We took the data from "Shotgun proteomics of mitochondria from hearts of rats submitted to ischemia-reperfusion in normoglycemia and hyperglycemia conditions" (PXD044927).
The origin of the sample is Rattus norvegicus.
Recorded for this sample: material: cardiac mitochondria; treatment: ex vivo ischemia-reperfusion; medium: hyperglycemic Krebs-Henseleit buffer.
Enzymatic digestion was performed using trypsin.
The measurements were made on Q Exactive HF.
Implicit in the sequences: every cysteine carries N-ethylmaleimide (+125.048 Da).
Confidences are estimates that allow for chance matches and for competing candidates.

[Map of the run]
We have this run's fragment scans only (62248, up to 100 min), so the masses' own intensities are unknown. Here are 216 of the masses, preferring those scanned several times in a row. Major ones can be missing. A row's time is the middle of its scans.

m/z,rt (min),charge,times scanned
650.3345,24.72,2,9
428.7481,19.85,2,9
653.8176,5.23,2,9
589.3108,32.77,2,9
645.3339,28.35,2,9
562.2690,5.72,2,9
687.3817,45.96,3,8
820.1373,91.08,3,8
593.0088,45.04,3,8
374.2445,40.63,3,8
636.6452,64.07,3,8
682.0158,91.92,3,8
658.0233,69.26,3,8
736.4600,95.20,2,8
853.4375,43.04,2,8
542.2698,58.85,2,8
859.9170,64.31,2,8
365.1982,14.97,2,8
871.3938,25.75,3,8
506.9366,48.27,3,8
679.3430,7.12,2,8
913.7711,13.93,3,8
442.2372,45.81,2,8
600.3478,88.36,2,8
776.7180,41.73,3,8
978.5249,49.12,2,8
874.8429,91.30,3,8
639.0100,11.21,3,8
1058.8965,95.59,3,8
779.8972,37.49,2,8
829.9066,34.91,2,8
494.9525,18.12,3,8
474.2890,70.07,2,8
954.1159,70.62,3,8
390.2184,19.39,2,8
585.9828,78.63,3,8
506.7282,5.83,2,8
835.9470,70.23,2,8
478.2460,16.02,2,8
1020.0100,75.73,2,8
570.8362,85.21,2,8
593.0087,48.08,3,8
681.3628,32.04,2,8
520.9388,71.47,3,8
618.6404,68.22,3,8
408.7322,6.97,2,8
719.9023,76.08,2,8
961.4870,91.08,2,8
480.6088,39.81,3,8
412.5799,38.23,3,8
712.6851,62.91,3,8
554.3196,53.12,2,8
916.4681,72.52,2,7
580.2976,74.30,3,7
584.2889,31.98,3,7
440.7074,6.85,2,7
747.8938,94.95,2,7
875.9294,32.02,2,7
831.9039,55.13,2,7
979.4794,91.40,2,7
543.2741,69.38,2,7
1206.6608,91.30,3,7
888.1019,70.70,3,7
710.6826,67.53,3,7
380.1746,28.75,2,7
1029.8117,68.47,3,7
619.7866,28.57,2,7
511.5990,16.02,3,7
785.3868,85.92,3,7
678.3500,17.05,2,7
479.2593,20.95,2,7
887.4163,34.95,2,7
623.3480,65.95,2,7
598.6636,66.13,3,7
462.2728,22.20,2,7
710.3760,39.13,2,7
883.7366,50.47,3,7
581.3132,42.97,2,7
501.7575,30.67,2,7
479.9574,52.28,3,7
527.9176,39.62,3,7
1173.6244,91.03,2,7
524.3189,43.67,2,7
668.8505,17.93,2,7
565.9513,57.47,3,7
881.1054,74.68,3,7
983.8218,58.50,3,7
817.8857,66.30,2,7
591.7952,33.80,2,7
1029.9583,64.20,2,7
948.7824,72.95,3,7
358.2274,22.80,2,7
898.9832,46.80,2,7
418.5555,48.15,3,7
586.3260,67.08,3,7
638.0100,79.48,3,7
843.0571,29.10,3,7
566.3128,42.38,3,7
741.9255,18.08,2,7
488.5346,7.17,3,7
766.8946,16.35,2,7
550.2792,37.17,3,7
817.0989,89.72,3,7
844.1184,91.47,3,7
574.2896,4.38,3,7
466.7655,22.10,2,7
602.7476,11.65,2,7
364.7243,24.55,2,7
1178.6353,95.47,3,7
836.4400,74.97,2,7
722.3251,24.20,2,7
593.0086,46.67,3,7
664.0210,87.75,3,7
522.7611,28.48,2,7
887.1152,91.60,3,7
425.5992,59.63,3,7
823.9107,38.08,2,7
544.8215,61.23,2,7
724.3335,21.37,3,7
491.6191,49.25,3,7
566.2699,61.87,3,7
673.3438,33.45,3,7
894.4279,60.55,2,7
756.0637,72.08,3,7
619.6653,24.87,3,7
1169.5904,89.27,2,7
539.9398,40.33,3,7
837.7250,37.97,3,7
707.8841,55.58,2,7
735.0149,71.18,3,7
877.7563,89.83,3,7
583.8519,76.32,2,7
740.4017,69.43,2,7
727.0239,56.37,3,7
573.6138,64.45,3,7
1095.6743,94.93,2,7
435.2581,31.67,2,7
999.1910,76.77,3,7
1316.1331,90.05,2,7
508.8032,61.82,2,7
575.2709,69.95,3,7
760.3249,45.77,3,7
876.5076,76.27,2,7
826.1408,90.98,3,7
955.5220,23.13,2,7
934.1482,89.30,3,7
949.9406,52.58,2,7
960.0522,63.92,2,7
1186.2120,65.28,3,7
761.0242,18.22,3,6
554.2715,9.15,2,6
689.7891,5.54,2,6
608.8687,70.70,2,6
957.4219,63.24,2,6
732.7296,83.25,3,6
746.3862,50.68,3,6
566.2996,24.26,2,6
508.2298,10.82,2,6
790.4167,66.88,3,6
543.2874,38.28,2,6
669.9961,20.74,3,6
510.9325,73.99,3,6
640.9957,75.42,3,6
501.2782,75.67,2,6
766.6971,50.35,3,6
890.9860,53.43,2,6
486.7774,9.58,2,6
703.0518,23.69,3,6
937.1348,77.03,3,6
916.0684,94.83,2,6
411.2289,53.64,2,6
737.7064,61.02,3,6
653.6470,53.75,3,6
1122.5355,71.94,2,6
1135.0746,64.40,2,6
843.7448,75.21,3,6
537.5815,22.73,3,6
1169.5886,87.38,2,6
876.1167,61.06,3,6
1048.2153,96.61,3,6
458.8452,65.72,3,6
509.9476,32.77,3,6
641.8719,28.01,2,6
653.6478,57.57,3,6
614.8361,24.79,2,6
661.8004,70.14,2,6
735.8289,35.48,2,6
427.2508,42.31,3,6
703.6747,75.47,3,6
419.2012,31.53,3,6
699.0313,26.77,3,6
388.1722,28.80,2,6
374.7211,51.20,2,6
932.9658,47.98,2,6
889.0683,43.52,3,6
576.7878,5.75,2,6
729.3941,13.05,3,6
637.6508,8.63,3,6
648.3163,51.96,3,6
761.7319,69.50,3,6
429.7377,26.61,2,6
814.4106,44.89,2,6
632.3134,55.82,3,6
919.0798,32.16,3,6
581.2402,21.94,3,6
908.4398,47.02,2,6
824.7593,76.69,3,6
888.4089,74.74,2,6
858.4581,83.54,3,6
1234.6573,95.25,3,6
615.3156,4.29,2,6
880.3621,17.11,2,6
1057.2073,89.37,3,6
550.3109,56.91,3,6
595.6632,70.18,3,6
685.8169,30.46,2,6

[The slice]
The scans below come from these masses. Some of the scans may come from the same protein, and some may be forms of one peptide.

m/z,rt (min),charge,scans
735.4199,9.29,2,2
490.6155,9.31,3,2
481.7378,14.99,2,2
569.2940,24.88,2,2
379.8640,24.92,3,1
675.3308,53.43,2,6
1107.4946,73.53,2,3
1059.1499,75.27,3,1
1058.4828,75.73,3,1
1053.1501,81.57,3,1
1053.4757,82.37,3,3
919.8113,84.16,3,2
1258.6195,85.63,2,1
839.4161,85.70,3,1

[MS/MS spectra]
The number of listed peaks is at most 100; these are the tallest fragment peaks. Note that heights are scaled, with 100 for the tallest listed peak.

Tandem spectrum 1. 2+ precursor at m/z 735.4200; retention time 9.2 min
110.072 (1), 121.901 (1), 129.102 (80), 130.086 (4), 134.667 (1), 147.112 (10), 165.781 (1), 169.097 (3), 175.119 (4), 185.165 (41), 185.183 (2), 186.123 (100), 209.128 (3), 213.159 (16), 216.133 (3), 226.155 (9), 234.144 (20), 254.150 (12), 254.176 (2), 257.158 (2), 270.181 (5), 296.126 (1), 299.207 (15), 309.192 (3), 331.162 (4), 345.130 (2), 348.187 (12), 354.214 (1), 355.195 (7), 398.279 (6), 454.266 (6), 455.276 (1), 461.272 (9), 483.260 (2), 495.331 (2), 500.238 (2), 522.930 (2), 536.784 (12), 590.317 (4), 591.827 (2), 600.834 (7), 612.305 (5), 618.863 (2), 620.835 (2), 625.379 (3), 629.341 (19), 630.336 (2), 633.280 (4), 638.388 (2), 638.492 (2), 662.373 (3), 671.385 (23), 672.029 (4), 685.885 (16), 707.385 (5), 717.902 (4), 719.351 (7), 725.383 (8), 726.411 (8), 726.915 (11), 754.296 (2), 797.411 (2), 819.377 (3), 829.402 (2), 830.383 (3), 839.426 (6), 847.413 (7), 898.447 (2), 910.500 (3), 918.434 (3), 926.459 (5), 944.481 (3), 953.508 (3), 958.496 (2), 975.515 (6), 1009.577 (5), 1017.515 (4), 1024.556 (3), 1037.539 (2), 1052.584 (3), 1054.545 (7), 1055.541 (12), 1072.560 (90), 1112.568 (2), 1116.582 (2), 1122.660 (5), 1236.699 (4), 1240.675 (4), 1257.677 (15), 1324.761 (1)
Ion assignments: 147.112 y1 +K; 234.144 y2 +S; 348.187 y3 +N; 461.272 y4 +L; 590.317 y5 +E; 719.351 y6 +E; 847.413 y7 +Q; 975.515 y8 +K; 1072.560 y9 +P; 536.784 y9^2; 600.834 y10^2 +K; 1257.677 y11 +G; 629.341 y11^2; 685.885 y12^2 +L; 213.159 b2 +VL; 270.181 b3 +G; 398.279 b4 +K; 495.331 b5 +P; 1009.577 b9; 1122.660 b10 +L; 1236.699 b11 +N; 662.373 b12^2 +S; 129.102 y1-H2O; 130.086 y1-NH3; 216.133 y2-H2O; 331.162 y3-NH3; 829.402 y7-H2O; 830.383 y7-NH3; 958.496 y8-NH3; 1054.545 y9-H2O; 1055.541 y9-NH3; 591.827 y10-H2O^2; 620.835 y11-NH3^2; 185.165 a2; 726.411 precursor-H2O^2; 726.915 precursor-NH3^2; 186.123 internal-GK; 226.155 internal-KP; 257.158 internal-KQ; 299.207 internal-LGK; 354.214 internal-PKQ; 500.238 internal-QEEL; 725.383 internal-PKQEEL
Possible identities:
- VLGKPKQEELNSK | 0.99
From: Myosin light chain 3 (Myl3, P16409)

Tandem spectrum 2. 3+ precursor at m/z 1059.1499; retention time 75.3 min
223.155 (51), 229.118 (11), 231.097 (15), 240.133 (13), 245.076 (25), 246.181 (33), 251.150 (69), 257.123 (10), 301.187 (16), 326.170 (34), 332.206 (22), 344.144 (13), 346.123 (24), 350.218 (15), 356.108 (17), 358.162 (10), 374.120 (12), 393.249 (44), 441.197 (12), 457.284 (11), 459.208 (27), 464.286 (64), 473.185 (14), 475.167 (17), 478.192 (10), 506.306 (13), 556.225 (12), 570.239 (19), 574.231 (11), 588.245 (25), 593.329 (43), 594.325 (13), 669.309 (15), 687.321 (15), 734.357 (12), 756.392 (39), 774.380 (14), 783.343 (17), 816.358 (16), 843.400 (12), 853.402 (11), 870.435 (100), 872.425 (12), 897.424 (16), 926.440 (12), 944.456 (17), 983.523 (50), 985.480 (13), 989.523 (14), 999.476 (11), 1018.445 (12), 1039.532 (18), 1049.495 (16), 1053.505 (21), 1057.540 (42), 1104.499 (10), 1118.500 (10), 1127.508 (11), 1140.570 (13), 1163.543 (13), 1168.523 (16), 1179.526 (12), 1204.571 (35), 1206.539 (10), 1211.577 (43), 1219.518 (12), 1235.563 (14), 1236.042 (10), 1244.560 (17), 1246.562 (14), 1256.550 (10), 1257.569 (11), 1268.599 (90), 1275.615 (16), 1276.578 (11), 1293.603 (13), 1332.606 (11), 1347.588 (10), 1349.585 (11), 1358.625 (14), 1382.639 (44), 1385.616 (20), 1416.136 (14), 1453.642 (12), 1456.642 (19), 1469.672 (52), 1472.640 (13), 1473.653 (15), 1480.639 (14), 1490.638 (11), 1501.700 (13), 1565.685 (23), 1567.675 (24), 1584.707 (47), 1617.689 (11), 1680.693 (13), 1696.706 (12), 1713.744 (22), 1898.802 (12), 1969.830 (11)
Ion assignments: 246.181 y2 +VK; 393.249 y3 +F; 464.286 y4 +A; 593.329 y5 +E; 756.392 y6 +Y; 870.435 y7 +N; 983.523 y8 +I; 1211.577 y9 +C; 1268.599 y10 +G; 1382.639 y11 +N; 1469.672 y12 +S; 1584.707 y13 +D; 1713.744 y14 +E; 1293.603 y22^2; 459.208 b4; 588.245 b5 +E; 687.321 b6 +V; 816.358 b7 +E; 944.456 b8 +K; 1057.540 b9 +L; 1204.571 b10 +M[Oxidation]; 1275.615 b11 +A; 853.402 y7-NH3; 1567.675 y13-NH3; 1696.706 y14-NH3; 326.170 b3-H2O; 441.197 b4-H2O; 570.239 b5-H2O; 669.309 b6-H2O; 926.440 b8-H2O; 1039.532 b9-H2O; 1140.570 b10-CH4SO; 229.118 internal-EV; 231.097 internal-TE; 245.076 internal-ED; 257.123 internal-AGQ; 344.144 internal-DEV; 346.123 internal-TED; 356.108 internal-EDE-H2O; 358.162 internal-EVE; 374.120 internal-EDE; 473.185 internal-EDEV; 475.167 internal-TEDE; 478.192 internal-NYEA
Possible identities:
- LTEDEVEKLM[Oxidation]AGQEDSNGCINYEAFVK with an M+2 precursor | 0.95
From: Myosin light chain 3 (Myl3, P16409)

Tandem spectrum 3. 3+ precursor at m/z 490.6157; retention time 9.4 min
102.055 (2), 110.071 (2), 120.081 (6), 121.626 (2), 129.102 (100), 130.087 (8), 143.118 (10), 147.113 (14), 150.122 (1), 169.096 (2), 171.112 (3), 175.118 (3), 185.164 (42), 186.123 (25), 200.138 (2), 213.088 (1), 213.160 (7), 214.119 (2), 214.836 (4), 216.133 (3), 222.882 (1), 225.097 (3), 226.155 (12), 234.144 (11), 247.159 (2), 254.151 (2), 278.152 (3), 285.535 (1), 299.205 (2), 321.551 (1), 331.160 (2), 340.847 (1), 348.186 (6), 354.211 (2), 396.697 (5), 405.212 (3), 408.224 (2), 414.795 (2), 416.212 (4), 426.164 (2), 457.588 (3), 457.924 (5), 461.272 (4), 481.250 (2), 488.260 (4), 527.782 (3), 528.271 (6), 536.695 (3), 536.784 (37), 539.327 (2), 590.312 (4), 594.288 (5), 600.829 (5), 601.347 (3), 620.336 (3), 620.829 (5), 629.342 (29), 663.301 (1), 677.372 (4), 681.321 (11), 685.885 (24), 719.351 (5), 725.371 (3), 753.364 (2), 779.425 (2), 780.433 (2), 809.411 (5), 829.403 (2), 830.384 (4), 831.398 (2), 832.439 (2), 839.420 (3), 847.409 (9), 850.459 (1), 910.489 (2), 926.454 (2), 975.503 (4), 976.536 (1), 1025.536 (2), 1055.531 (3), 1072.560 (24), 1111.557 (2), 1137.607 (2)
The same neutral mass as scan 1, at another charge and at about the same time. Recurring here: scan 1's y6, y7, y8, y9, y9^2, y10^2, y11^2 and y12^2.
Ion assignments: 147.113 y1 +K; 234.144 y2 +S; 348.186 y3 +N; 461.272 y4 +L; 590.312 y5 +E; 719.351 y6 +E; 847.409 y7 +Q; 975.503 y8 +K; 488.260 y8^2; 1072.560 y9 +P; 536.784 y9^2; 600.829 y10^2 +K; 629.342 y11^2 +G; 685.885 y12^2 +L; 457.588 y12^3; 213.160 b2 +VL; 129.102 y1-H2O; 130.087 y1-NH3; 216.133 y2-H2O; 331.160 y3-NH3; 829.403 y7-H2O; 830.384 y7-NH3; 1055.531 y9-NH3; 527.782 y9-H2O^2; 528.271 y9-NH3^2; 620.336 y11-H2O^2; 620.829 y11-NH3^2; 677.372 y12-NH3^2; 185.164 a2; 143.118 internal-LG-CO; 171.112 internal-LG; 186.123 internal-GK; 226.155 internal-KP; 299.205 internal-LGK; 354.211 internal-PKQ; 102.055 Imm-E; 457.924 y12^3 M+1
Possible identities:
- VLGKPKQEELNSK | 0.99
From: Myosin light chain 3 (Myl3, P16409)

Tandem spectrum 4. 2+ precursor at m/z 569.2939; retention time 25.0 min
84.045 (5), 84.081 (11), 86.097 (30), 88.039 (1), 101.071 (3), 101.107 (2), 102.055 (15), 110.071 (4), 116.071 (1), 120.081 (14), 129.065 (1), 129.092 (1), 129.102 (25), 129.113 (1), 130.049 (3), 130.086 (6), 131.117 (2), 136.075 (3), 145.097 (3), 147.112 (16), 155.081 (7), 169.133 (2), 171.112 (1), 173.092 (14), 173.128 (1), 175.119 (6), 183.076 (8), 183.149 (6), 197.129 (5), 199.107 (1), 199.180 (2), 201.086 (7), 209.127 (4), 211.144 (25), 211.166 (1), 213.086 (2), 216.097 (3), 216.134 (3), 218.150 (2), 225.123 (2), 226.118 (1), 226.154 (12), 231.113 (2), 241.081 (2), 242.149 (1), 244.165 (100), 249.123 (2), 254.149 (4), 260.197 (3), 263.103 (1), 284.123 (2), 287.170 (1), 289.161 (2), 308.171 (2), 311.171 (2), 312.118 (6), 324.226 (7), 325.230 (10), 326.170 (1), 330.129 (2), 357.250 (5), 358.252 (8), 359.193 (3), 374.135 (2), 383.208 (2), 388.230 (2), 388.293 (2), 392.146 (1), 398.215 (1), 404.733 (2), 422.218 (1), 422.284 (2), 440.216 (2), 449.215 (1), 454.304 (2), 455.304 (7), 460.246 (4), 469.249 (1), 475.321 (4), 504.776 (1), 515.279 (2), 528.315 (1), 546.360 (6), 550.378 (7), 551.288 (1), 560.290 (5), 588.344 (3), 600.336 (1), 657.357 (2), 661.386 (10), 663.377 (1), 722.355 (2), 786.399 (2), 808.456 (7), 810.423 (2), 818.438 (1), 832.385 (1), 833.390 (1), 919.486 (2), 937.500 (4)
Ion assignments: 147.112 y1 +K; 260.197 y2 +I; 388.293 y3 +K; 475.321 y4 +S; 546.360 y5 +A; 661.386 y6 +D; 808.456 y7 +F; 404.733 y7^2; 937.500 y8 +E; 469.249 y8^2; 504.776 y9^2 +A; 201.086 b2 +EA; 330.129 b3 +E; 129.102 y1-H2O; 130.086 y1-NH3; 919.486 y8-H2O; 460.246 y8-H2O^2; 183.076 b2-H2O; 312.118 b3-H2O; 102.055 a1; 173.092 a2; 560.290 precursor-H2O^2; 287.170 internal-ASK; 374.135 internal-EFD-H2O; 392.146 internal-EFD; 84.045 Imm-E-H2O; 84.081 Imm-K-NH3; 86.097 Imm-L/I; 88.039 Imm-D; 101.107 Imm-K; 120.081 Imm-F
Possible identities:
- EAEFDASKIK | 0.99
From: Myosin light chain 3 (Myl3, P16409)

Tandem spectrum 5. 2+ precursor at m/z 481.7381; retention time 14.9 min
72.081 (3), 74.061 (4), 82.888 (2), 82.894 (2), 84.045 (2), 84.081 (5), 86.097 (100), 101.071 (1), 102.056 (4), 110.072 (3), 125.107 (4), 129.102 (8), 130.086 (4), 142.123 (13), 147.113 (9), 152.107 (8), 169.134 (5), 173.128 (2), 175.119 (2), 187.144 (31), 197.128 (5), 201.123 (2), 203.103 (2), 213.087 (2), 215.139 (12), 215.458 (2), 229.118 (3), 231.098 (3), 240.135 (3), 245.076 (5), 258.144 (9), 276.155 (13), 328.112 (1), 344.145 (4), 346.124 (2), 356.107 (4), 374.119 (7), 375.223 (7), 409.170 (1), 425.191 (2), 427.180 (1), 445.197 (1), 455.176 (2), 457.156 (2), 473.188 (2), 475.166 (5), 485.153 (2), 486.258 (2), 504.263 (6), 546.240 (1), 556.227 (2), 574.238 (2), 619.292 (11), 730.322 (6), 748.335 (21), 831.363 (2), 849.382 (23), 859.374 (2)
Ion assignments: 147.113 y1 +K; 276.155 y2 +E; 375.223 y3 +V; 504.263 y4 +E; 619.292 y5 +D; 748.335 y6 +E; 849.382 y7 +T; 425.191 y7^2; 215.139 b2 +LT; 129.102 y1-H2O; 130.086 y1-NH3; 258.144 y2-H2O; 486.258 y4-H2O; 730.322 y6-H2O; 831.363 y7-H2O; 197.128 b2-H2O; 187.144 a2; 201.123 internal-EV-CO; 203.103 internal-TE-CO; 213.087 internal-TE-H2O; 229.118 internal-EV; 231.098 internal-TE; 245.076 internal-ED; 328.112 internal-TED-H2O; 344.145 internal-DEV; 346.124 internal-TED; 356.107 internal-EDE-H2O; 374.119 internal-EDE; 473.188 internal-EDEV; 475.166 internal-TEDE; 72.081 Imm-V; 74.061 Imm-T; 84.045 Imm-E-H2O; 84.081 Imm-K-NH3; 86.097 Imm-L/I; 102.056 Imm-E
Possible identities:
- LTEDEVEK | 0.99
From: Myosin light chain 3 (Myl3, P16409)

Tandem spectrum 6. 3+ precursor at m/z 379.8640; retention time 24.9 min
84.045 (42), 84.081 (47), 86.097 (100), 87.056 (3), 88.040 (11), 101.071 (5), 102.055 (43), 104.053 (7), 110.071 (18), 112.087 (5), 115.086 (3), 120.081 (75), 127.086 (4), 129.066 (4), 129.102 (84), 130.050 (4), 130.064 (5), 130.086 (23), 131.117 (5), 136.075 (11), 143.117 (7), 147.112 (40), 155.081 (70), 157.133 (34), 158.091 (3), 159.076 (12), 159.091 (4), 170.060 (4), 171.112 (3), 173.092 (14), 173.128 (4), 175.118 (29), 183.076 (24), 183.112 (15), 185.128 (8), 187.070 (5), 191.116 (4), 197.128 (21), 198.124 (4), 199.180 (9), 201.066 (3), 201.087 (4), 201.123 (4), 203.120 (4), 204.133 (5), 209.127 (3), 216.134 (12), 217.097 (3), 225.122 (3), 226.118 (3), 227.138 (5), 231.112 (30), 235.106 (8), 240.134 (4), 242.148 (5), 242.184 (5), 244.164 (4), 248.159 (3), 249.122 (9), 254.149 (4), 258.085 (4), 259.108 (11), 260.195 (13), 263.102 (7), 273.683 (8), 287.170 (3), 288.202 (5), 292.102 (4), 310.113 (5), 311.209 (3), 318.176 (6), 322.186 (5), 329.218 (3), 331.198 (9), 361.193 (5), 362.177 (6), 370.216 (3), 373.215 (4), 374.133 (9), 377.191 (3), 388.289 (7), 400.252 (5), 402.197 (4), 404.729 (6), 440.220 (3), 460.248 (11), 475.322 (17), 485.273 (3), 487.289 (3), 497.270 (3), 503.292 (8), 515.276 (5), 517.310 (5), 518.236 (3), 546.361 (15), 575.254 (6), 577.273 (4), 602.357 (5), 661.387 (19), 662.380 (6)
Same neutral mass as scan 4, at another charge and at about the same time. The peaks in common include that scan's b2, y1, y2, y3, y4, y5, y6 and y7^2.
Ion assignments: 147.112 y1 +K; 260.195 y2 +I; 388.289 y3 +K; 475.322 y4 +S; 546.361 y5 +A; 273.683 y5^2; 661.387 y6 +D; 331.198 y6^2; 404.729 y7^2 +F; 201.087 b2 +EA; 129.102 y1-H2O; 130.086 y1-NH3; 242.184 y2-H2O; 322.186 y6-H2O^2; 460.248 y8-H2O^2; 183.076 b2-H2O; 102.055 a1; 173.092 a2; 287.170 internal-ASK; 311.209 internal-SKI-H2O; 329.218 internal-SKI; 400.252 internal-ASKI; 402.197 internal-DASK; 84.045 Imm-E-H2O; 84.081 Imm-K-NH3; 86.097 Imm-L/I; 88.040 Imm-D; 120.081 Imm-F
Possible identities:
- EAEFDASKIK | 0.99
From: Myosin light chain 3 (Myl3, P16409)

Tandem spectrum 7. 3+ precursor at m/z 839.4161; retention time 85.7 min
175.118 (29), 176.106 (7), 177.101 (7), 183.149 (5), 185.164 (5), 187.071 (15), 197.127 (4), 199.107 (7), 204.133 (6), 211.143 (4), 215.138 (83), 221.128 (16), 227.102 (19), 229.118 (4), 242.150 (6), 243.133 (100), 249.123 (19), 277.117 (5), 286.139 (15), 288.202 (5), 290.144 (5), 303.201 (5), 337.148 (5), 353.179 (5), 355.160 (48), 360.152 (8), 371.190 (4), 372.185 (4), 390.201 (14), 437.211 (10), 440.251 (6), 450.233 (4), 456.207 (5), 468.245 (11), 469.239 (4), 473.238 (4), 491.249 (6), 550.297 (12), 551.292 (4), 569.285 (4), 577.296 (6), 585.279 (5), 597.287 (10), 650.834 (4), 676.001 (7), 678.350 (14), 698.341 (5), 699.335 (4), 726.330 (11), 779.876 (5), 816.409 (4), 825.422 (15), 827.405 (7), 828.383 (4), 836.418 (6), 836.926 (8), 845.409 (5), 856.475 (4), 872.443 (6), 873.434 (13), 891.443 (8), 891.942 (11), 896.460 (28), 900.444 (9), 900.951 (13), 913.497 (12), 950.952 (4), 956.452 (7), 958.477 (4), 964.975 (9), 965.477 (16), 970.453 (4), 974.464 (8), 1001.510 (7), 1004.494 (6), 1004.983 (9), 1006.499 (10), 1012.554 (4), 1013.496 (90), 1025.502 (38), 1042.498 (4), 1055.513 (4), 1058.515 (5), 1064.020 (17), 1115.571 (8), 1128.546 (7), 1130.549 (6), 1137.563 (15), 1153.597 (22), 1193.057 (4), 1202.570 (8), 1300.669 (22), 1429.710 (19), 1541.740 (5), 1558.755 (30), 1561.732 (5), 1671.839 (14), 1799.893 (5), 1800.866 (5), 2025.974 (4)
Ion assignments: 175.118 y1 +R; 290.144 y2 +D; 437.211 y3 +F; 550.297 y4 +L; 678.350 y5 +Q; 825.422 y6 +F; 896.460 y7 +A; 1025.502 y8 +E; 1153.597 y9 +K; 577.296 y9^2; 1300.669 y10 +F; 650.834 y10^2; 1429.710 y11 +E; 1558.755 y12 +E; 779.876 y12^2; 1671.839 y13 +I; 836.418 y13^2; 1799.893 y14 +Q; 900.444 y14^2; 964.975 y15^2 +E; 2025.974 y16 +P; 1013.496 y16^2; 1064.020 y17^2 +T; 1137.563 y18^2 +F; 243.133 b2 +IE; 390.201 b3 +F; 491.249 b4 +T; 845.409 b7 +PEQ; 958.477 b8 +I; 1541.740 y12-NH3; 891.443 y14-H2O^2; 891.942 y14-NH3^2; 956.452 y15-NH3^2; 1004.494 y16-H2O^2; 1004.983 y16-NH3^2; 1055.513 y17-NH3^2; 1128.546 y18-H2O^2; 1193.057 y19-H2O^2; 372.185 b3-H2O; 473.238 b4-H2O; 699.335 b6-H2O; 828.383 b7-NH3; 215.138 a2; 199.107 internal-TP; 221.128 internal-FT-CO; 227.102 internal-PE; 242.150 internal-QI; 249.123 internal-FT; 277.117 internal-EF; 337.148 internal-PEQ-H2O; 353.179 internal-EQI-H2O; 355.160 internal-PEQ; 371.190 internal-EQI; 456.207 internal-TPEQ; 468.245 internal-PEQI; 597.287 internal-PEQIE; 726.330 internal-PEQIEE; 836.926 y13^2 M+1; 900.951 y14^2 M+1; 965.477 y15^2 M+1
Possible identities:
- IEFTPEQIEEFKEAFQLFDR | 0.99
From: Myosin light chain 3 (Myl3, P16409)

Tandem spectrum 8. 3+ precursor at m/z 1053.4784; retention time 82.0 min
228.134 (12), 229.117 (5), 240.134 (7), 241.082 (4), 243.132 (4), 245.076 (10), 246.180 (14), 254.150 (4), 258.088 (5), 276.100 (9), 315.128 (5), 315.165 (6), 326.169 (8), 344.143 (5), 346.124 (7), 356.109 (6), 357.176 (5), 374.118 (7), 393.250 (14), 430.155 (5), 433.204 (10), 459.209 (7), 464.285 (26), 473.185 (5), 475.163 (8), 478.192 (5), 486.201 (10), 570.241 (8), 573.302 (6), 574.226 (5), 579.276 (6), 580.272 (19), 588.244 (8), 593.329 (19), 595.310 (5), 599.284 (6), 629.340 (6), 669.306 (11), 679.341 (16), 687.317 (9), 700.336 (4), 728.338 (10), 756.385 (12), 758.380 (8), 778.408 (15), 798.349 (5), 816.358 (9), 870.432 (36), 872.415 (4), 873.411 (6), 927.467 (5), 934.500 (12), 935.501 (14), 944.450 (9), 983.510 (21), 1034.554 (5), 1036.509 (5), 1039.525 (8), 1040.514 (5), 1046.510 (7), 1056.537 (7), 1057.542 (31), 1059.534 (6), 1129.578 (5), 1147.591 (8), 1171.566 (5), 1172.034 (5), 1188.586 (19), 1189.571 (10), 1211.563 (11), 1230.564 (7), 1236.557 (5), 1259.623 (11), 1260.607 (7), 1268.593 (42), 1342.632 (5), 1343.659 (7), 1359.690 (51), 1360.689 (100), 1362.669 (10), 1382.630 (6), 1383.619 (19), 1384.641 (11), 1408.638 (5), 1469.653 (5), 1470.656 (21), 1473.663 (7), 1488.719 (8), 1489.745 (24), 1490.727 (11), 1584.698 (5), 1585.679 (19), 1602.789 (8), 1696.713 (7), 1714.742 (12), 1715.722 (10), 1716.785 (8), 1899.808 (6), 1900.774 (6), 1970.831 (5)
Ion assignments: 246.180 y2 +VK; 393.250 y3 +F; 464.285 y4 +A; 593.329 y5 +E; 756.385 y6 +Y; 870.432 y7 +N; 983.510 y8 +I; 1211.563 y9 +C; 1268.593 y10 +G; 1383.619 y11 +N[Deamidated]; 1470.656 y12 +S; 1585.679 y13 +D; 1714.742 y14 +E; 1899.808 y16 +GQ; 1970.831 y17 +A; 1172.034 y20^2 +KLM; 1236.557 y21^2 +E; 459.209 b4; 588.244 b5 +E; 687.317 b6 +V; 816.358 b7 +E; 944.450 b8 +K; 1057.542 b9 +L; 1188.586 b10 +M; 1259.623 b11 +A; 1696.713 y14-H2O; 326.169 b3-H2O; 570.241 b5-H2O; 669.306 b6-H2O; 798.349 b7-H2O; 1039.525 b9-H2O; 1040.514 b9-NH3; 1171.566 b10-NH3; 228.134 internal-IN; 229.117 internal-EV; 245.076 internal-ED; 315.128 internal-GQE; 344.143 internal-DEV; 346.124 internal-TED; 356.109 internal-EDE-H2O; 374.118 internal-EDE; 430.155 internal-GQED; 473.185 internal-EDEV; 475.163 internal-TEDE; 478.192 internal-NYEA
Possible identities:
- LTEDEVEKLMAGQEDSN[Deamidated]GCINYEAFVK | 0.98
From: Myosin light chain 3 (Myl3, P16409)

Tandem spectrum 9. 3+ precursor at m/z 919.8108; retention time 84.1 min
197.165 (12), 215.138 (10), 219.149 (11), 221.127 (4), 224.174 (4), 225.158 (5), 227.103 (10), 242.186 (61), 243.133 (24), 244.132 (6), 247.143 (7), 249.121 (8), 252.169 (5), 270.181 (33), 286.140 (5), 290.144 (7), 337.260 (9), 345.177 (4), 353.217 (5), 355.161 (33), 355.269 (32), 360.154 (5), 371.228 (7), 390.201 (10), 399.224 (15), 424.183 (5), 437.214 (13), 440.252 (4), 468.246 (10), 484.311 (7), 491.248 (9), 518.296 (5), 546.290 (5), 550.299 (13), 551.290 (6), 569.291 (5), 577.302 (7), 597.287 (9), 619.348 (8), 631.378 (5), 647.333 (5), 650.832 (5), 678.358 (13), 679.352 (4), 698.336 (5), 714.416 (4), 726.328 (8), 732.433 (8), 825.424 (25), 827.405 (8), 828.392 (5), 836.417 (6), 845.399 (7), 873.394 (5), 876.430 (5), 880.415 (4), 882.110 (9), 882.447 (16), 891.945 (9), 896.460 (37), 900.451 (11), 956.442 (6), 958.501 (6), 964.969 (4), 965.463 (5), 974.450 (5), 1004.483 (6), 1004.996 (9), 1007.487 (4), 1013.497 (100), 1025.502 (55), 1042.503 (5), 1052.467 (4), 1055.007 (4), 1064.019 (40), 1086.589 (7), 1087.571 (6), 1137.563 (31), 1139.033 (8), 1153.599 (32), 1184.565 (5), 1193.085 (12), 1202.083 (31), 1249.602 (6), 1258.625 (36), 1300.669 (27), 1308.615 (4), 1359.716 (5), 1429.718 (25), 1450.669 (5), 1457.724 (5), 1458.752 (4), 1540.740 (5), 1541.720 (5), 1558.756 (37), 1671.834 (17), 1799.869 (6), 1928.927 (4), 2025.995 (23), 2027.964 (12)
Compared with scan 7, the neutral mass is about 241.18 Da heavier. Shared peaks include scan 7's y13^2, y14, y14^2, y15^2, y16, y16^2, y17^2 and y18^2. Moved by the same mass: scan 7's b2 to 484.311 (b4 here), b3 to 631.378 (b5 here), b4 to 732.433 (b6 here), b7 to 1086.589 (b9 here).
Ion assignments: 290.144 y2 +DR; 437.214 y3 +F; 550.299 y4 +L; 678.358 y5 +Q; 825.424 y6 +F; 896.460 y7 +A; 1025.502 y8 +E; 1153.599 y9 +K; 577.302 y9^2; 1300.669 y10 +F; 650.832 y10^2; 1429.718 y11 +E; 1558.756 y12 +E; 1671.834 y13 +I; 836.417 y13^2; 1799.869 y14 +Q; 900.451 y14^2; 1928.927 y15 +E; 964.969 y15^2; 2025.995 y16 +P; 1013.497 y16^2; 1064.019 y17^2 +T; 1137.563 y18^2 +F; 1202.083 y19^2 +E; 1258.625 y20^2 +I; 882.110 y21^3 +K; 242.186 b2 +IK; 355.269 b3 +I; 484.311 b4 +E; 631.378 b5 +F; 732.433 b6 +T; 1086.589 b9 +PEQ; 1457.724 b12 +IEE; 1007.487 y8-H2O; 1540.740 y12-H2O; 1541.720 y12-NH3; 827.405 y13-H2O^2; 891.945 y14-NH3^2; 956.442 y15-NH3^2; 1004.483 y16-H2O^2; 1004.996 y16-NH3^2; 1055.007 y17-H2O^2; 1193.085 y19-H2O^2; 1249.602 y20-H2O^2; 224.174 b2-H2O; 225.158 b2-NH3; 337.260 b3-H2O; 714.416 b6-H2O; 958.501 b16-NH3^2; 215.138 internal-IE-CO; 221.127 internal-FT-CO; 227.103 internal-PE; 243.133 internal-IE; 249.121 internal-FT; 353.217 internal-KIE-H2O; 355.161 internal-PEQ; 371.228 internal-KIE; 390.201 internal-IEF; 468.246 internal-PEQI; 491.248 internal-IEFT; 518.296 internal-KIEF; 597.287 internal-PEQIE; 726.328 internal-PEQIEE; 882.447 y21^3 M+1; 965.463 y15^2 M+1
Possible identities:
- IKIEFTPEQIEEFKEAFQLFDR | 0.99
From: Myosin light chain 3 (Myl3, P16409)

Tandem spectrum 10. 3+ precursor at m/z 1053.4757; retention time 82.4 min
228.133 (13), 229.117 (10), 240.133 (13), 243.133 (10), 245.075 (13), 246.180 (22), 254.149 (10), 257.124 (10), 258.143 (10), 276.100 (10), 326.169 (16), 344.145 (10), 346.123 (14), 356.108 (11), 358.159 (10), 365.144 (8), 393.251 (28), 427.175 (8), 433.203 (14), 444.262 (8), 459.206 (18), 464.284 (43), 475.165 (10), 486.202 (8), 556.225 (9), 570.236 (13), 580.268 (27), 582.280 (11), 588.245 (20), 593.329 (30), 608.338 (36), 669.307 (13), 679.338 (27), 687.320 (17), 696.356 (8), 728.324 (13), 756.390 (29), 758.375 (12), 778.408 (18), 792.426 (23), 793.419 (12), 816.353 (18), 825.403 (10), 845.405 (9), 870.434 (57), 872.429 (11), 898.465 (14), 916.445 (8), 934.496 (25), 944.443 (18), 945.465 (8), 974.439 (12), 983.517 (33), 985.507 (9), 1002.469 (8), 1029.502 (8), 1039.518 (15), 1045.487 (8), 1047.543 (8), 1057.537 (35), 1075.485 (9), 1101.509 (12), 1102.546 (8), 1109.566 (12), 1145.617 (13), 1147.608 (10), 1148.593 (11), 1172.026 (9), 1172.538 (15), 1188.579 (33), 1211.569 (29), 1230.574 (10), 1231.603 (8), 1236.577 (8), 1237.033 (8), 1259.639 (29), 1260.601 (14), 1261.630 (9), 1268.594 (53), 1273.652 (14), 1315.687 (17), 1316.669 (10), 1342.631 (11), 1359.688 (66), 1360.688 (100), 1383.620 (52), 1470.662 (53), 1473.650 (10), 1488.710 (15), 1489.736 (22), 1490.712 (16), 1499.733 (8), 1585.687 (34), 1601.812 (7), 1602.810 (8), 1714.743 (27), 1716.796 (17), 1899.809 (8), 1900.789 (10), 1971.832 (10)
Same precursor as scan 8 and at about the same time. The peaks in common include that scan's y10, y11, y12, y13, y14, y16, y20^2 and y21^2.
Ion assignments: 246.180 y2 +VK; 393.251 y3 +F; 464.284 y4 +A; 593.329 y5 +E; 756.390 y6 +Y; 870.434 y7 +N; 983.517 y8 +I; 1211.569 y9 +C; 1268.594 y10 +G; 1383.620 y11 +N[Deamidated]; 1470.662 y12 +S; 1585.687 y13 +D; 1714.743 y14 +E; 1899.809 y16 +GQ; 1172.026 y20^2; 1236.577 y21^2 +E; 459.206 b4; 588.245 b5 +E; 687.320 b6 +V; 816.353 b7 +E; 944.443 b8 +K; 1057.537 b9 +L; 1188.579 b10 +M; 1259.639 b11 +A; 974.439 b18^2; 326.169 b3-H2O; 570.236 b5-H2O; 669.307 b6-H2O; 1039.518 b9-H2O; 228.133 internal-IN; 229.117 internal-EV; 240.133 internal-EK-H2O; 245.075 internal-ED; 257.124 internal-AGQ; 258.143 internal-EK; 344.145 internal-DEV; 346.123 internal-TED; 358.159 internal-EVE; 444.262 internal-KLMA; 475.165 internal-TEDE; 1172.538 y20^2 M+1
Possible identities:
- LTEDEVEKLMAGQEDSN[Deamidated]GCINYEAFVK | 0.99
From: Myosin light chain 3 (Myl3, P16409)

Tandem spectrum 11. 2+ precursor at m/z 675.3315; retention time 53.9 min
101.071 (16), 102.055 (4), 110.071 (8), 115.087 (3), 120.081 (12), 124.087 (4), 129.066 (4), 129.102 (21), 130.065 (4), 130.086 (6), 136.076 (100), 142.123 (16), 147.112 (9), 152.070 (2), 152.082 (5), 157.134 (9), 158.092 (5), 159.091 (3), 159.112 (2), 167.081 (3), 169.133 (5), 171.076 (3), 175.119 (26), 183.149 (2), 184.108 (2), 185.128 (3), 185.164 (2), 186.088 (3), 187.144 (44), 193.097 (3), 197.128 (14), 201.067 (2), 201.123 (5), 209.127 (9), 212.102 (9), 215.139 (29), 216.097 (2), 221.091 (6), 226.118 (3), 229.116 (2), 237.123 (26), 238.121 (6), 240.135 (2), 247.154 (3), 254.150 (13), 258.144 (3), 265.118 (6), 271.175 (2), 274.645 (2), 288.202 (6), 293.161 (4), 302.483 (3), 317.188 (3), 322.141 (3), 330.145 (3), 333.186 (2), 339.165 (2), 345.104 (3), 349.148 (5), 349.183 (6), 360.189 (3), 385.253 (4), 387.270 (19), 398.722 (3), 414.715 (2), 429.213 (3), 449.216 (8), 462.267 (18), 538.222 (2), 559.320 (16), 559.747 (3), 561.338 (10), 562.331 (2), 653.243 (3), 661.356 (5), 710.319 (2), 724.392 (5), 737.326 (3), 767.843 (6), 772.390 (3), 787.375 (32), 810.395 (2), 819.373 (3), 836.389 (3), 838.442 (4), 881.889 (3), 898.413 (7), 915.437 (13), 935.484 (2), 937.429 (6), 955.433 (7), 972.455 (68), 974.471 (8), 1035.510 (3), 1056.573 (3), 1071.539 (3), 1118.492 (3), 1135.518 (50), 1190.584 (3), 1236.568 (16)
Ion assignments: 175.119 y1 +R; 288.202 y2 +L; 387.270 y3 +V; 559.320 y5 +GD; 787.375 y6 +C; 915.437 y7 +Q; 972.455 y8 +G; 1135.518 y9 +Y; 1236.568 y10 +T; 215.139 b2 +IT; 158.092 y1-NH3; 271.175 y2-NH3; 898.413 y7-NH3; 449.216 y7-H2O^2; 955.433 y8-NH3; 1118.492 y9-NH3; 559.747 y9-NH3^2; 197.128 b2-H2O; 360.189 b3-H2O; 187.144 a2; 186.088 internal-GQ; 193.097 internal-YG-CO; 221.091 internal-YG; 237.123 internal-TY-CO; 265.118 internal-TY; 322.141 internal-TYG; 349.148 internal-YGQ; 101.071 Imm-Q; 136.076 Imm-Y
Possible identities:
- ITYGQCGDVLR | 0.99
From: Myosin light chain 3 (Myl3, P16409) (or a close relative)

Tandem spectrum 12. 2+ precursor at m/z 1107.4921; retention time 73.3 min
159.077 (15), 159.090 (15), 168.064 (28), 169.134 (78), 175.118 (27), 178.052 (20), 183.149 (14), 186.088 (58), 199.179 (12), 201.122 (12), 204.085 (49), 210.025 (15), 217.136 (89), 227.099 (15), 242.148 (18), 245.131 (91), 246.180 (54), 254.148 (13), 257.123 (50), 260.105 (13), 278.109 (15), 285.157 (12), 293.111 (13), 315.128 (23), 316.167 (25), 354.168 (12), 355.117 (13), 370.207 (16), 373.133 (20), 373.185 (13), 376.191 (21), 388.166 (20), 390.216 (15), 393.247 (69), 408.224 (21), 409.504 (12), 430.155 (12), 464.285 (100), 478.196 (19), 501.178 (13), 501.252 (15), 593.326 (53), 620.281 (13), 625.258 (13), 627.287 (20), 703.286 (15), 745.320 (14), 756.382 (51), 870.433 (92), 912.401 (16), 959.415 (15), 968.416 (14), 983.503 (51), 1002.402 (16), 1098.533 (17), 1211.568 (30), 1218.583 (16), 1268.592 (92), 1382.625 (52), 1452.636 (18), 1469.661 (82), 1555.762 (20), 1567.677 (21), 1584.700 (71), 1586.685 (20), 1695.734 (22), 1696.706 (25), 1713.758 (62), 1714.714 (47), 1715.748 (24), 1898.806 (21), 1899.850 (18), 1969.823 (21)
Relative to scan 10, this peptide measures about 944.44 Da lighter. The peaks in common include that scan's y3, y4, y5, y6, y7, y8, y9 and y10.
Ion assignments: 246.180 y2 +VK; 393.247 y3 +F; 464.285 y4 +A; 593.326 y5 +E; 756.382 y6 +Y; 870.433 y7 +N; 983.503 y8 +I; 1211.568 y9 +C; 1268.592 y10 +G; 1382.625 y11 +N; 1469.661 y12 +S; 1584.700 y13 +D; 1713.758 y14 +E; 1898.806 y16 +GQ; 1969.823 y17 +A; 245.131 b2 +LM; 316.167 b3 +A; 373.185 b4 +G; 501.252 b5 +Q; 745.320 b7 +ED; 1452.636 y12-NH3; 1567.677 y13-NH3; 1695.734 y14-H2O; 1696.706 y14-NH3; 912.401 y15-H2O^2; 217.136 a2; 186.088 internal-GQ; 257.123 internal-AGQ; 260.105 internal-MAG; 293.111 internal-YE; 315.128 internal-GQE; 373.133 internal-QED; 388.166 internal-MAGQ; 430.155 internal-GQED
Possible identities:
- LMAGQEDSNGCINYEAFVK | 0.99
From: Myosin light chain 3 (Myl3, P16409)

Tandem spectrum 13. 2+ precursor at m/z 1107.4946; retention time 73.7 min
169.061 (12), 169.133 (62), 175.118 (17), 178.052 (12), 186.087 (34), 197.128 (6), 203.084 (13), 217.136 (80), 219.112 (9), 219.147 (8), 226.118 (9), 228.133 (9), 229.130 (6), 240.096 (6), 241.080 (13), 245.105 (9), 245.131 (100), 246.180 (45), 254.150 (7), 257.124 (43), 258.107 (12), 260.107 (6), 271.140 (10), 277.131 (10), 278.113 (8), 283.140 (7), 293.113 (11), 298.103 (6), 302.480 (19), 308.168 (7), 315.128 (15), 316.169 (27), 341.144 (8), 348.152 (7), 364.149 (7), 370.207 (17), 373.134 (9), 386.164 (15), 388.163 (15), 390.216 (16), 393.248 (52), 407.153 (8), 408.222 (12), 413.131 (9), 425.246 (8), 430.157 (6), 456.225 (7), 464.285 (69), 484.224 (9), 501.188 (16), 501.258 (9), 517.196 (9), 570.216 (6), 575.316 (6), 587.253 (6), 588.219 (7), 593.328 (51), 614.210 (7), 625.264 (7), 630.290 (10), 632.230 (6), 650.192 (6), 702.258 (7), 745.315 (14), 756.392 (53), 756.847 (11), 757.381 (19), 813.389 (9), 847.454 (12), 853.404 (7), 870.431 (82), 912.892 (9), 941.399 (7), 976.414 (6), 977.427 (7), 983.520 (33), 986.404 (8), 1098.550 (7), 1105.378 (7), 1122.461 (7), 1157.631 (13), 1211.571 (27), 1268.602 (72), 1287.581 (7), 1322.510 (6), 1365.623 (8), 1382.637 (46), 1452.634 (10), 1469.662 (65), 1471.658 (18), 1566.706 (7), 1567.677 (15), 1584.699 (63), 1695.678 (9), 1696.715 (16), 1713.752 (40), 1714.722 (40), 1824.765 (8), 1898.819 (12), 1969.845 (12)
The same precursor as scan 12 and at about the same time. Shared peaks include scan 12's y9, y10, y11, y12, y13, y14, y16 and y17.
Ion assignments: 246.180 y2 +VK; 393.248 y3 +F; 464.285 y4 +A; 593.328 y5 +E; 756.392 y6 +Y; 870.431 y7 +N; 983.520 y8 +I; 1211.571 y9 +C; 1268.602 y10 +G; 1382.637 y11 +N; 1469.662 y12 +S; 1584.699 y13 +D; 1713.752 y14 +E; 1898.819 y16 +GQ; 1969.845 y17 +A; 245.131 b2 +LM; 316.169 b3 +A; 630.290 b6 +GQE; 745.315 b7 +D; 575.316 y5-H2O; 853.404 y7-NH3; 1365.623 y11-NH3; 1452.634 y12-NH3; 1567.677 y13-NH3; 1696.715 y14-NH3; 1824.765 y15-NH3; 912.892 y15-NH3^2; 941.399 y16-NH3^2; 976.414 y17-H2O^2; 484.224 b5-NH3; 217.136 a2; 186.087 internal-GQ; 203.084 internal-MA; 219.112 internal-AF; 228.133 internal-IN; 240.096 internal-QE-H2O; 257.124 internal-AGQ; 258.107 internal-QE; 260.107 internal-MAG; 278.113 internal-NY; 293.113 internal-YE; 315.128 internal-GQE; 348.152 internal-EAF; 364.149 internal-YEA; 373.134 internal-QED; 386.164 internal-AGQE; 388.163 internal-MAGQ; 407.153 internal-NYE; 430.157 internal-GQED
Possible identities:
- LMAGQEDSNGCINYEAFVK | 0.99
From: Myosin light chain 3 (Myl3, P16409)

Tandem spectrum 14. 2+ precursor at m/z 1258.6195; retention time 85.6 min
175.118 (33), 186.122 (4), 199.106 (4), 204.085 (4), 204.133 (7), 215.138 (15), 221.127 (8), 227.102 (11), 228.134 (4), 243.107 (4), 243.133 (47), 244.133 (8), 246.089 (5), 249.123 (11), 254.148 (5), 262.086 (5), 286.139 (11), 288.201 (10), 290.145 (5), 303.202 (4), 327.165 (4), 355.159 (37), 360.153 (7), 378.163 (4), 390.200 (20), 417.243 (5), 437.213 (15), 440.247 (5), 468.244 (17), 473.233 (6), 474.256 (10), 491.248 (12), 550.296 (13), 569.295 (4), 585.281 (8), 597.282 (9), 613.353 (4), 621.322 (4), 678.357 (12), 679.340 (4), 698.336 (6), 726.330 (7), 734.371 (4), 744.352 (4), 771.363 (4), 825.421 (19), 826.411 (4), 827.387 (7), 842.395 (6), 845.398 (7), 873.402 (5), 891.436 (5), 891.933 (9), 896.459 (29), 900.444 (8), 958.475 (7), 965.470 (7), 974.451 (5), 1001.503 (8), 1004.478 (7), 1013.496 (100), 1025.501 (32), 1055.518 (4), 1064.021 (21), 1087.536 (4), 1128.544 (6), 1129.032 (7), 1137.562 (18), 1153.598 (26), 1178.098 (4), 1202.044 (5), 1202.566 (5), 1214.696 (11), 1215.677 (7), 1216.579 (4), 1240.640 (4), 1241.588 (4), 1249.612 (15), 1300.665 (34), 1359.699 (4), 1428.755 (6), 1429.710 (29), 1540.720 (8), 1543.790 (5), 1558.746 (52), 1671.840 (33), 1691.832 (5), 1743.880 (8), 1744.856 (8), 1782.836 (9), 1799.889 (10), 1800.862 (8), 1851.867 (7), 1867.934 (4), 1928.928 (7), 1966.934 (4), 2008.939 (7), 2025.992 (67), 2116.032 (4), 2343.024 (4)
The same neutral mass as scan 7, in a different charge state and at about the same time. Shared peaks include scan 7's y12, y13, y14, y14^2, y16, y16^2, y17^2 and y18^2.
Ion assignments: 175.118 y1 +R; 290.145 y2 +D; 437.213 y3 +F; 550.296 y4 +L; 678.357 y5 +Q; 825.421 y6 +F; 896.459 y7 +A; 1025.501 y8 +E; 1153.598 y9 +K; 1300.665 y10 +F; 1429.710 y11 +E; 1558.746 y12 +E; 1671.840 y13 +I; 1799.889 y14 +Q; 900.444 y14^2; 1928.928 y15 +E; 2025.992 y16 +P; 1013.496 y16^2; 1064.021 y17^2 +T; 1137.562 y18^2 +F; 243.133 b2 +IE; 390.200 b3 +F; 491.248 b4 +T; 845.398 b7 +PEQ; 958.475 b8 +I; 1087.536 b9 +E; 1216.579 b10 +E; 1966.934 b16; 771.363 y12-NH3^2; 891.436 y14-H2O^2; 891.933 y14-NH3^2; 2008.939 y16-NH3; 1128.544 y18-H2O^2; 1129.032 y18-NH3^2; 473.233 b4-H2O; 827.387 b7-H2O; 215.138 a2; 1249.612 precursor-H2O^2; 199.106 internal-TP; 221.127 internal-FT-CO; 227.102 internal-PE; 249.123 internal-FT; 355.159 internal-PEQ; 360.153 internal-EFT-H2O; 378.163 internal-EFT; 468.244 internal-PEQI; 597.282 internal-PEQIE; 726.330 internal-PEQIEE
Possible identities:
- IEFTPEQIEEFKEAFQLFDR | 0.99
From: Myosin light chain 3 (Myl3, P16409)

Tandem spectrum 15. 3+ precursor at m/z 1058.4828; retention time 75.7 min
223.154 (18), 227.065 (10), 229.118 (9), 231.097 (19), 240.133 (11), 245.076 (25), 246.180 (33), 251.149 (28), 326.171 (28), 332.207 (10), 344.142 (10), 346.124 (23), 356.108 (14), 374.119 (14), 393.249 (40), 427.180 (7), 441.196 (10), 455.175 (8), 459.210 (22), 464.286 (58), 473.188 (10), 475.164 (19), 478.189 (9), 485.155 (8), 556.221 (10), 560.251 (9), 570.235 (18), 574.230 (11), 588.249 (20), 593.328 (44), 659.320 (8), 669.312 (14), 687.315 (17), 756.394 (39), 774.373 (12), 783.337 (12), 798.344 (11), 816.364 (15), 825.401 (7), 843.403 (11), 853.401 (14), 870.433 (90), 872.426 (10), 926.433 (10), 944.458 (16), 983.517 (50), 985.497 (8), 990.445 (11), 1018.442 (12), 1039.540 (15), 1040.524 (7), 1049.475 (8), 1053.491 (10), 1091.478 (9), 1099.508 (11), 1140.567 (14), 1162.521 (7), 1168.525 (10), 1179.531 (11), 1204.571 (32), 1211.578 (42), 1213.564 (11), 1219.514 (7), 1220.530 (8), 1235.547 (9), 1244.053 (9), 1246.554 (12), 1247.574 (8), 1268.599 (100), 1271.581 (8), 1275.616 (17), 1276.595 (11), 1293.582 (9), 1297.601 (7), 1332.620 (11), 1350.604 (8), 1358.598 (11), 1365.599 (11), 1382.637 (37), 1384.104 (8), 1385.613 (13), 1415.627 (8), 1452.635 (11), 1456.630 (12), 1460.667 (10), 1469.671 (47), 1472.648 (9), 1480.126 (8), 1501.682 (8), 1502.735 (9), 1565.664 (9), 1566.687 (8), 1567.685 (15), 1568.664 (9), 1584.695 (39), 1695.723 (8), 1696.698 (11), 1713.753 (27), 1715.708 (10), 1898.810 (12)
Compared with scan 8, the neutral mass is about 15.01 Da heavier. Recurring here: that scan's y3, y4, y5, y6, y7, y8, y9 and y10. Moved by the same mass, divided by the ion's charge: that scan's y20^2 to 1179.531, y21^2 to 1244.053.
Ion assignments: 246.180 y2 +VK; 393.249 y3 +F; 464.286 y4 +A; 593.328 y5 +E; 756.394 y6 +Y; 870.433 y7 +N; 983.517 y8 +I; 1211.578 y9 +C; 1268.599 y10 +G; 1382.637 y11 +N; 1469.671 y12 +S; 1584.695 y13 +D; 1713.753 y14 +E; 1898.810 y16 +GQ; 1179.531 y20^2; 1244.053 y21^2 +E; 1293.582 y22^2 +V; 1415.627 y24^2 +DE; 1480.126 y25^2 +E; 459.210 b4; 588.249 b5 +E; 687.315 b6 +V; 816.364 b7 +E; 944.458 b8 +K; 1204.571 b10 +LM[Oxidation]; 1275.616 b11 +A; 1332.620 b12 +G; 1460.667 b13 +Q; 853.401 y7-NH3; 1365.599 y11-NH3; 1452.635 y12-NH3; 1566.687 y13-H2O; 1567.685 y13-NH3; 1695.723 y14-H2O; 1696.698 y14-NH3; 1235.547 y21-NH3^2; 326.171 b3-H2O; 441.196 b4-H2O; 570.235 b5-H2O; 669.312 b6-H2O; 798.344 b7-H2O; 926.433 b8-H2O; 1039.540 b9-H2O; 1040.524 b9-NH3; 560.251 a5; 659.320 a6; 227.065 internal-ED-H2O; 229.118 internal-EV; 231.097 internal-TE; 245.076 internal-ED; 344.142 internal-DEV; 346.124 internal-TED; 356.108 internal-EDE-H2O; 374.119 internal-EDE; 473.188 internal-EDEV; 475.164 internal-TEDE; 478.189 internal-NYEA
Possible identities:
- LTEDEVEKLM[Oxidation]AGQEDSNGCINYEAFVK | 0.99
From: Myosin light chain 3 (Myl3, P16409)

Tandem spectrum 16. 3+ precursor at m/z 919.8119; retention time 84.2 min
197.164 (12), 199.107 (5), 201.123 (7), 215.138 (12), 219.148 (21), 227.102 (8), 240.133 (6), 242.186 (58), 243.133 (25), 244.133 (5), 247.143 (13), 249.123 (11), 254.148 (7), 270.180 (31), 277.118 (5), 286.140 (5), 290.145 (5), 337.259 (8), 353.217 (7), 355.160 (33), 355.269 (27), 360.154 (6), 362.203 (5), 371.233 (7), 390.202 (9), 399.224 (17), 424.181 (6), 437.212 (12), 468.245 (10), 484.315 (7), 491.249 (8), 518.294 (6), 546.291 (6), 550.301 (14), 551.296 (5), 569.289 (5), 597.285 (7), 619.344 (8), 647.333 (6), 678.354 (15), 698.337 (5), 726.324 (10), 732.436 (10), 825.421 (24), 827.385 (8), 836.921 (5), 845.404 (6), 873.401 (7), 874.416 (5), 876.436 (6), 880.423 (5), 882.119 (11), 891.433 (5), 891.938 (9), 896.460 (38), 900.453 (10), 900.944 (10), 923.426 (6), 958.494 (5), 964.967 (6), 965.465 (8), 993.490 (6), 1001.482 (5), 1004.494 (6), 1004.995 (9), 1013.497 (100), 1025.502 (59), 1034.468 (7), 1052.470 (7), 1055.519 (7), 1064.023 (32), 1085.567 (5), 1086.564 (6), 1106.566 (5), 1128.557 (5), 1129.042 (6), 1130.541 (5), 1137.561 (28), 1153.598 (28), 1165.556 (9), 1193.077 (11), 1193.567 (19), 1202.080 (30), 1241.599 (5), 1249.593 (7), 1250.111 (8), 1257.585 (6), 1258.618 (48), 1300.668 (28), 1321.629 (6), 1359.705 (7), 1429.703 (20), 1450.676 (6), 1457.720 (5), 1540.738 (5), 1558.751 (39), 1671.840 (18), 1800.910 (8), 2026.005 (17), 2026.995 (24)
Same precursor as scan 9 and at about the same time. Recurring here: that scan's y15^2, y16, y16^2, y17^2, y18^2, y19^2, y20^2 and y21^3.
Ion assignments: 290.145 y2 +DR; 437.212 y3 +F; 550.301 y4 +L; 678.354 y5 +Q; 825.421 y6 +F; 896.460 y7 +A; 1025.502 y8 +E; 1153.598 y9 +K; 1300.668 y10 +F; 1429.703 y11 +E; 1558.751 y12 +E; 1671.840 y13 +I; 900.453 y14^2 +Q; 964.967 y15^2 +E; 2026.005 y16 +P; 1013.497 y16^2; 1064.023 y17^2 +T; 1137.561 y18^2 +F; 1202.080 y19^2 +E; 1258.618 y20^2 +I; 882.119 y21^3 +K; 242.186 b2 +IK; 355.269 b3 +I; 484.315 b4 +E; 732.436 b6 +FT; 1086.564 b9 +PEQ; 1540.738 y12-H2O; 891.433 y14-H2O^2; 891.938 y14-NH3^2; 1004.494 y16-H2O^2; 1004.995 y16-NH3^2; 1055.519 y17-NH3^2; 1128.557 y18-H2O^2; 1129.042 y18-NH3^2; 1193.077 y19-H2O^2; 1193.567 y19-NH3^2; 1249.593 y20-H2O^2; 1250.111 y20-NH3^2; 337.259 b3-H2O; 958.494 b16-NH3^2; 199.107 internal-TP; 215.138 internal-IE-CO; 227.102 internal-PE; 243.133 internal-IE; 249.123 internal-FT; 277.118 internal-EF; 355.160 internal-PEQ; 390.202 internal-IEF; 468.245 internal-PEQI; 491.249 internal-IEFT; 518.294 internal-KIEF; 597.285 internal-PEQIE; 726.324 internal-PEQIEE; 965.465 y15^2 M+1; 2026.995 y16 M+1
Possible identities:
- IKIEFTPEQIEEFKEAFQLFDR | 0.99
From: Myosin light chain 3 (Myl3, P16409)

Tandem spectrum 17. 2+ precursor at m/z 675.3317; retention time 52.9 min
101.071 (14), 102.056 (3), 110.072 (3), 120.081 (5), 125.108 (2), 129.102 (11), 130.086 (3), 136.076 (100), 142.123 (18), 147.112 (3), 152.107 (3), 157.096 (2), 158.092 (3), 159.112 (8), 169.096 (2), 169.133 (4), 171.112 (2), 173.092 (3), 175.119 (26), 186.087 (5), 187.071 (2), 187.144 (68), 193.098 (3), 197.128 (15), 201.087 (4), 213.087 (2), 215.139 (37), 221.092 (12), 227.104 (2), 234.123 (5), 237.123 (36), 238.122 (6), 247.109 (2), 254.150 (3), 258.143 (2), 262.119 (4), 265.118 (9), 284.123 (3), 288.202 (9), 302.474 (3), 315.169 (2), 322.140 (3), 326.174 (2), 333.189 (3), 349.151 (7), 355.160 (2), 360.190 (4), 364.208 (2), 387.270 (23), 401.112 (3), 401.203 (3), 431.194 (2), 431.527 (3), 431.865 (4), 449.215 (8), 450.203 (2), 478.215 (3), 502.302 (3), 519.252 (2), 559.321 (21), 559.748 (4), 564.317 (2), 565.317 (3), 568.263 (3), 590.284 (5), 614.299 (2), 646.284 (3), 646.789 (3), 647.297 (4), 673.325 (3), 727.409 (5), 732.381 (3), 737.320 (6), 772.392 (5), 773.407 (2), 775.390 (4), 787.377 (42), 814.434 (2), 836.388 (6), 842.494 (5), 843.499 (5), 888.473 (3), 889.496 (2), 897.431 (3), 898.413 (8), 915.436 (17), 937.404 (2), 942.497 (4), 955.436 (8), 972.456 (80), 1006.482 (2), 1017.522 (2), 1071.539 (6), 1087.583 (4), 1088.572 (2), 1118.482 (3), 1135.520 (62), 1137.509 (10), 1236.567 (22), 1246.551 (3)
The same precursor as scan 11. Recurring here: that scan's y2, y3, y5, y6, y7, y8, y9 and y10.
Ion assignments: 175.119 y1 +R; 288.202 y2 +L; 387.270 y3 +V; 502.302 y4 +D; 559.321 y5 +G; 787.377 y6 +C; 915.436 y7 +Q; 972.456 y8 +G; 1135.520 y9 +Y; 568.263 y9^2; 1236.567 y10 +T; 215.139 b2 +IT; 158.092 y1-NH3; 897.431 y7-H2O; 898.413 y7-NH3; 449.215 y7-H2O^2; 955.436 y8-NH3; 478.215 y8-NH3^2; 559.748 y9-NH3^2; 197.128 b2-H2O; 360.190 b3-H2O; 187.144 a2; 186.087 internal-GQ; 193.098 internal-YG-CO; 221.092 internal-YG; 237.123 internal-TY-CO; 247.109 internal-TY-H2O; 265.118 internal-TY; 322.140 internal-TYG; 349.151 internal-YGQ; 401.112 internal-CGD; 101.071 Imm-Q; 136.076 Imm-Y
Possible identities:
- ITYGQCGDVLR | 0.99
From: Myosin light chain 3 (Myl3, P16409) (or a close relative)
Looks chimeric with: TIEGIVM[Oxidation]AADSAR (2+, m/z 675.34): 333.189 y3; 401.203 b4; 519.252 y5; 737.320 y7; 836.388 y8

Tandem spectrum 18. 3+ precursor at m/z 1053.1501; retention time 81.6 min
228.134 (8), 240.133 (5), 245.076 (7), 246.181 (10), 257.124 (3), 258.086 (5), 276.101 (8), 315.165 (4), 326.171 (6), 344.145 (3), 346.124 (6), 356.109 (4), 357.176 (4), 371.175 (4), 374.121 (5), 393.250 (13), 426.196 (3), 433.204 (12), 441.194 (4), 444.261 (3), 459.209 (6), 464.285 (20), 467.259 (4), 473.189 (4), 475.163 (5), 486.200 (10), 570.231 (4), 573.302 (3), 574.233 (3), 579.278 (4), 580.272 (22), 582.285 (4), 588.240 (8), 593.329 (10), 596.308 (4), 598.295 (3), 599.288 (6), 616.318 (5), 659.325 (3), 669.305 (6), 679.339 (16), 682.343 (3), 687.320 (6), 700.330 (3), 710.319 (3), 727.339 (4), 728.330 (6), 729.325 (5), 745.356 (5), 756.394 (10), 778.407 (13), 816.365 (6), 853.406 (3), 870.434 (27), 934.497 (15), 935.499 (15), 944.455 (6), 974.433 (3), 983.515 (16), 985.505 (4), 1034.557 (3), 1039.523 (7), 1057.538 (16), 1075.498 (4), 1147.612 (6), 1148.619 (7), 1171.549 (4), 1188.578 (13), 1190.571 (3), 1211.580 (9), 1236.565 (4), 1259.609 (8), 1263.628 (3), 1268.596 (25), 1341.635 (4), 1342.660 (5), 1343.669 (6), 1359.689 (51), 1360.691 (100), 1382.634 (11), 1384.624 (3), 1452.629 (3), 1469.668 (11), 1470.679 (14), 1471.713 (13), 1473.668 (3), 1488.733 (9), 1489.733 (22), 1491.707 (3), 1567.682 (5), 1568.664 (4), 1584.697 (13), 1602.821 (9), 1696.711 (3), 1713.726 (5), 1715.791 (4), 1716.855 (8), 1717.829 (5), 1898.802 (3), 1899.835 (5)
Against scan 10, the neutral mass is about 0.98 Da lighter. Recurring here: that scan's y3, y4, y5, y6, y7, y8, y9 and y10. Moved by the same mass, divided by the ion's charge: that scan's y11 to 1382.634, y12 to 1469.668, y13 to 1584.697, y16 to 1898.802, y20^2 to 1171.549.
Ion assignments: 246.181 y2 +VK; 393.250 y3 +F; 464.285 y4 +A; 593.329 y5 +E; 756.394 y6 +Y; 870.434 y7 +N; 983.515 y8 +I; 1211.580 y9 +C; 1268.596 y10 +G; 1382.634 y11 +N; 1469.668 y12 +S; 1584.697 y13 +D; 1713.726 y14 +E; 1898.802 y16 +GQ; 1171.549 y20^2; 459.209 b4; 588.240 b5 +E; 687.320 b6 +V; 816.365 b7 +E; 944.455 b8 +K; 1057.538 b9 +L; 1188.578 b10 +M; 1259.609 b11 +A; 853.406 y7-NH3; 1452.629 y12-NH3; 1567.682 y13-NH3; 1696.711 y14-NH3; 326.171 b3-H2O; 441.194 b4-H2O; 570.231 b5-H2O; 669.305 b6-H2O; 1039.523 b9-H2O; 659.325 a6; 257.124 internal-AGQ; 344.145 internal-DEV; 346.124 internal-TED; 356.109 internal-EDE-H2O; 374.121 internal-EDE; 444.261 internal-KLMA; 473.189 internal-EDEV; 475.163 internal-TEDE; 1470.679 y12 M+1
Possible identities:
- LTEDEVEKLMAGQEDSNGCINYEAFVK | 0.99
From: Myosin light chain 3 (Myl3, P16409)
Looks chimeric with: GMSLNLEPDNVGVVVFGNDK (2+, m/z 1052.52): 276.101 b3; 433.204 y4; 580.272 y5; 679.339 y6; 745.356 b7; 778.407 y7; 934.497 y9; 1147.612 y11; 1359.689 y13; 1488.733 y14

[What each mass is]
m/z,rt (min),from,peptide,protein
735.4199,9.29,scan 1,VLGKPKQEELNSK,Myl3
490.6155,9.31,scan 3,VLGKPKQEELNSK,Myl3
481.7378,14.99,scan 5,LTEDEVEK,Myl3
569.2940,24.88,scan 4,EAEFDASKIK,Myl3
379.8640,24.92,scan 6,EAEFDASKIK,Myl3
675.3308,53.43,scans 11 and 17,ITYGQCGDVLR,Myl3 (or a close relative)
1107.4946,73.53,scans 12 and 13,LMAGQEDSNGCINYEAFVK,Myl3
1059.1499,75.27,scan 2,LTEDEVEKLM[Oxidation]AGQEDSNGCINYEAFVK with an M+2 precursor,Myl3
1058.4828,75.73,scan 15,LTEDEVEKLM[Oxidation]AGQEDSNGCINYEAFVK,Myl3
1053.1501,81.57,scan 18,LTEDEVEKLMAGQEDSNGCINYEAFVK,Myl3
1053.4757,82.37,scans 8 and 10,LTEDEVEKLMAGQEDSN[Deamidated]GCINYEAFVK,Myl3
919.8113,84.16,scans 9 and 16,IKIEFTPEQIEEFKEAFQLFDR,Myl3
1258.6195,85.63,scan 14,IEFTPEQIEEFKEAFQLFDR,Myl3
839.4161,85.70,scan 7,IEFTPEQIEEFKEAFQLFDR,Myl3

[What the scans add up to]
- Scans 1, 2, 3, 4, 5, 6, 7, 8, 9, 10, 11, 12, 13, 14, 15, 16, 17 and 18: 8 peptides of Myosin light chain 3 (Myl3, P16409). These scans cover residues 39-68, 76-86, 100-112 and 169-195 of its 200 residues. 1 of the peptides could also come from a close relative.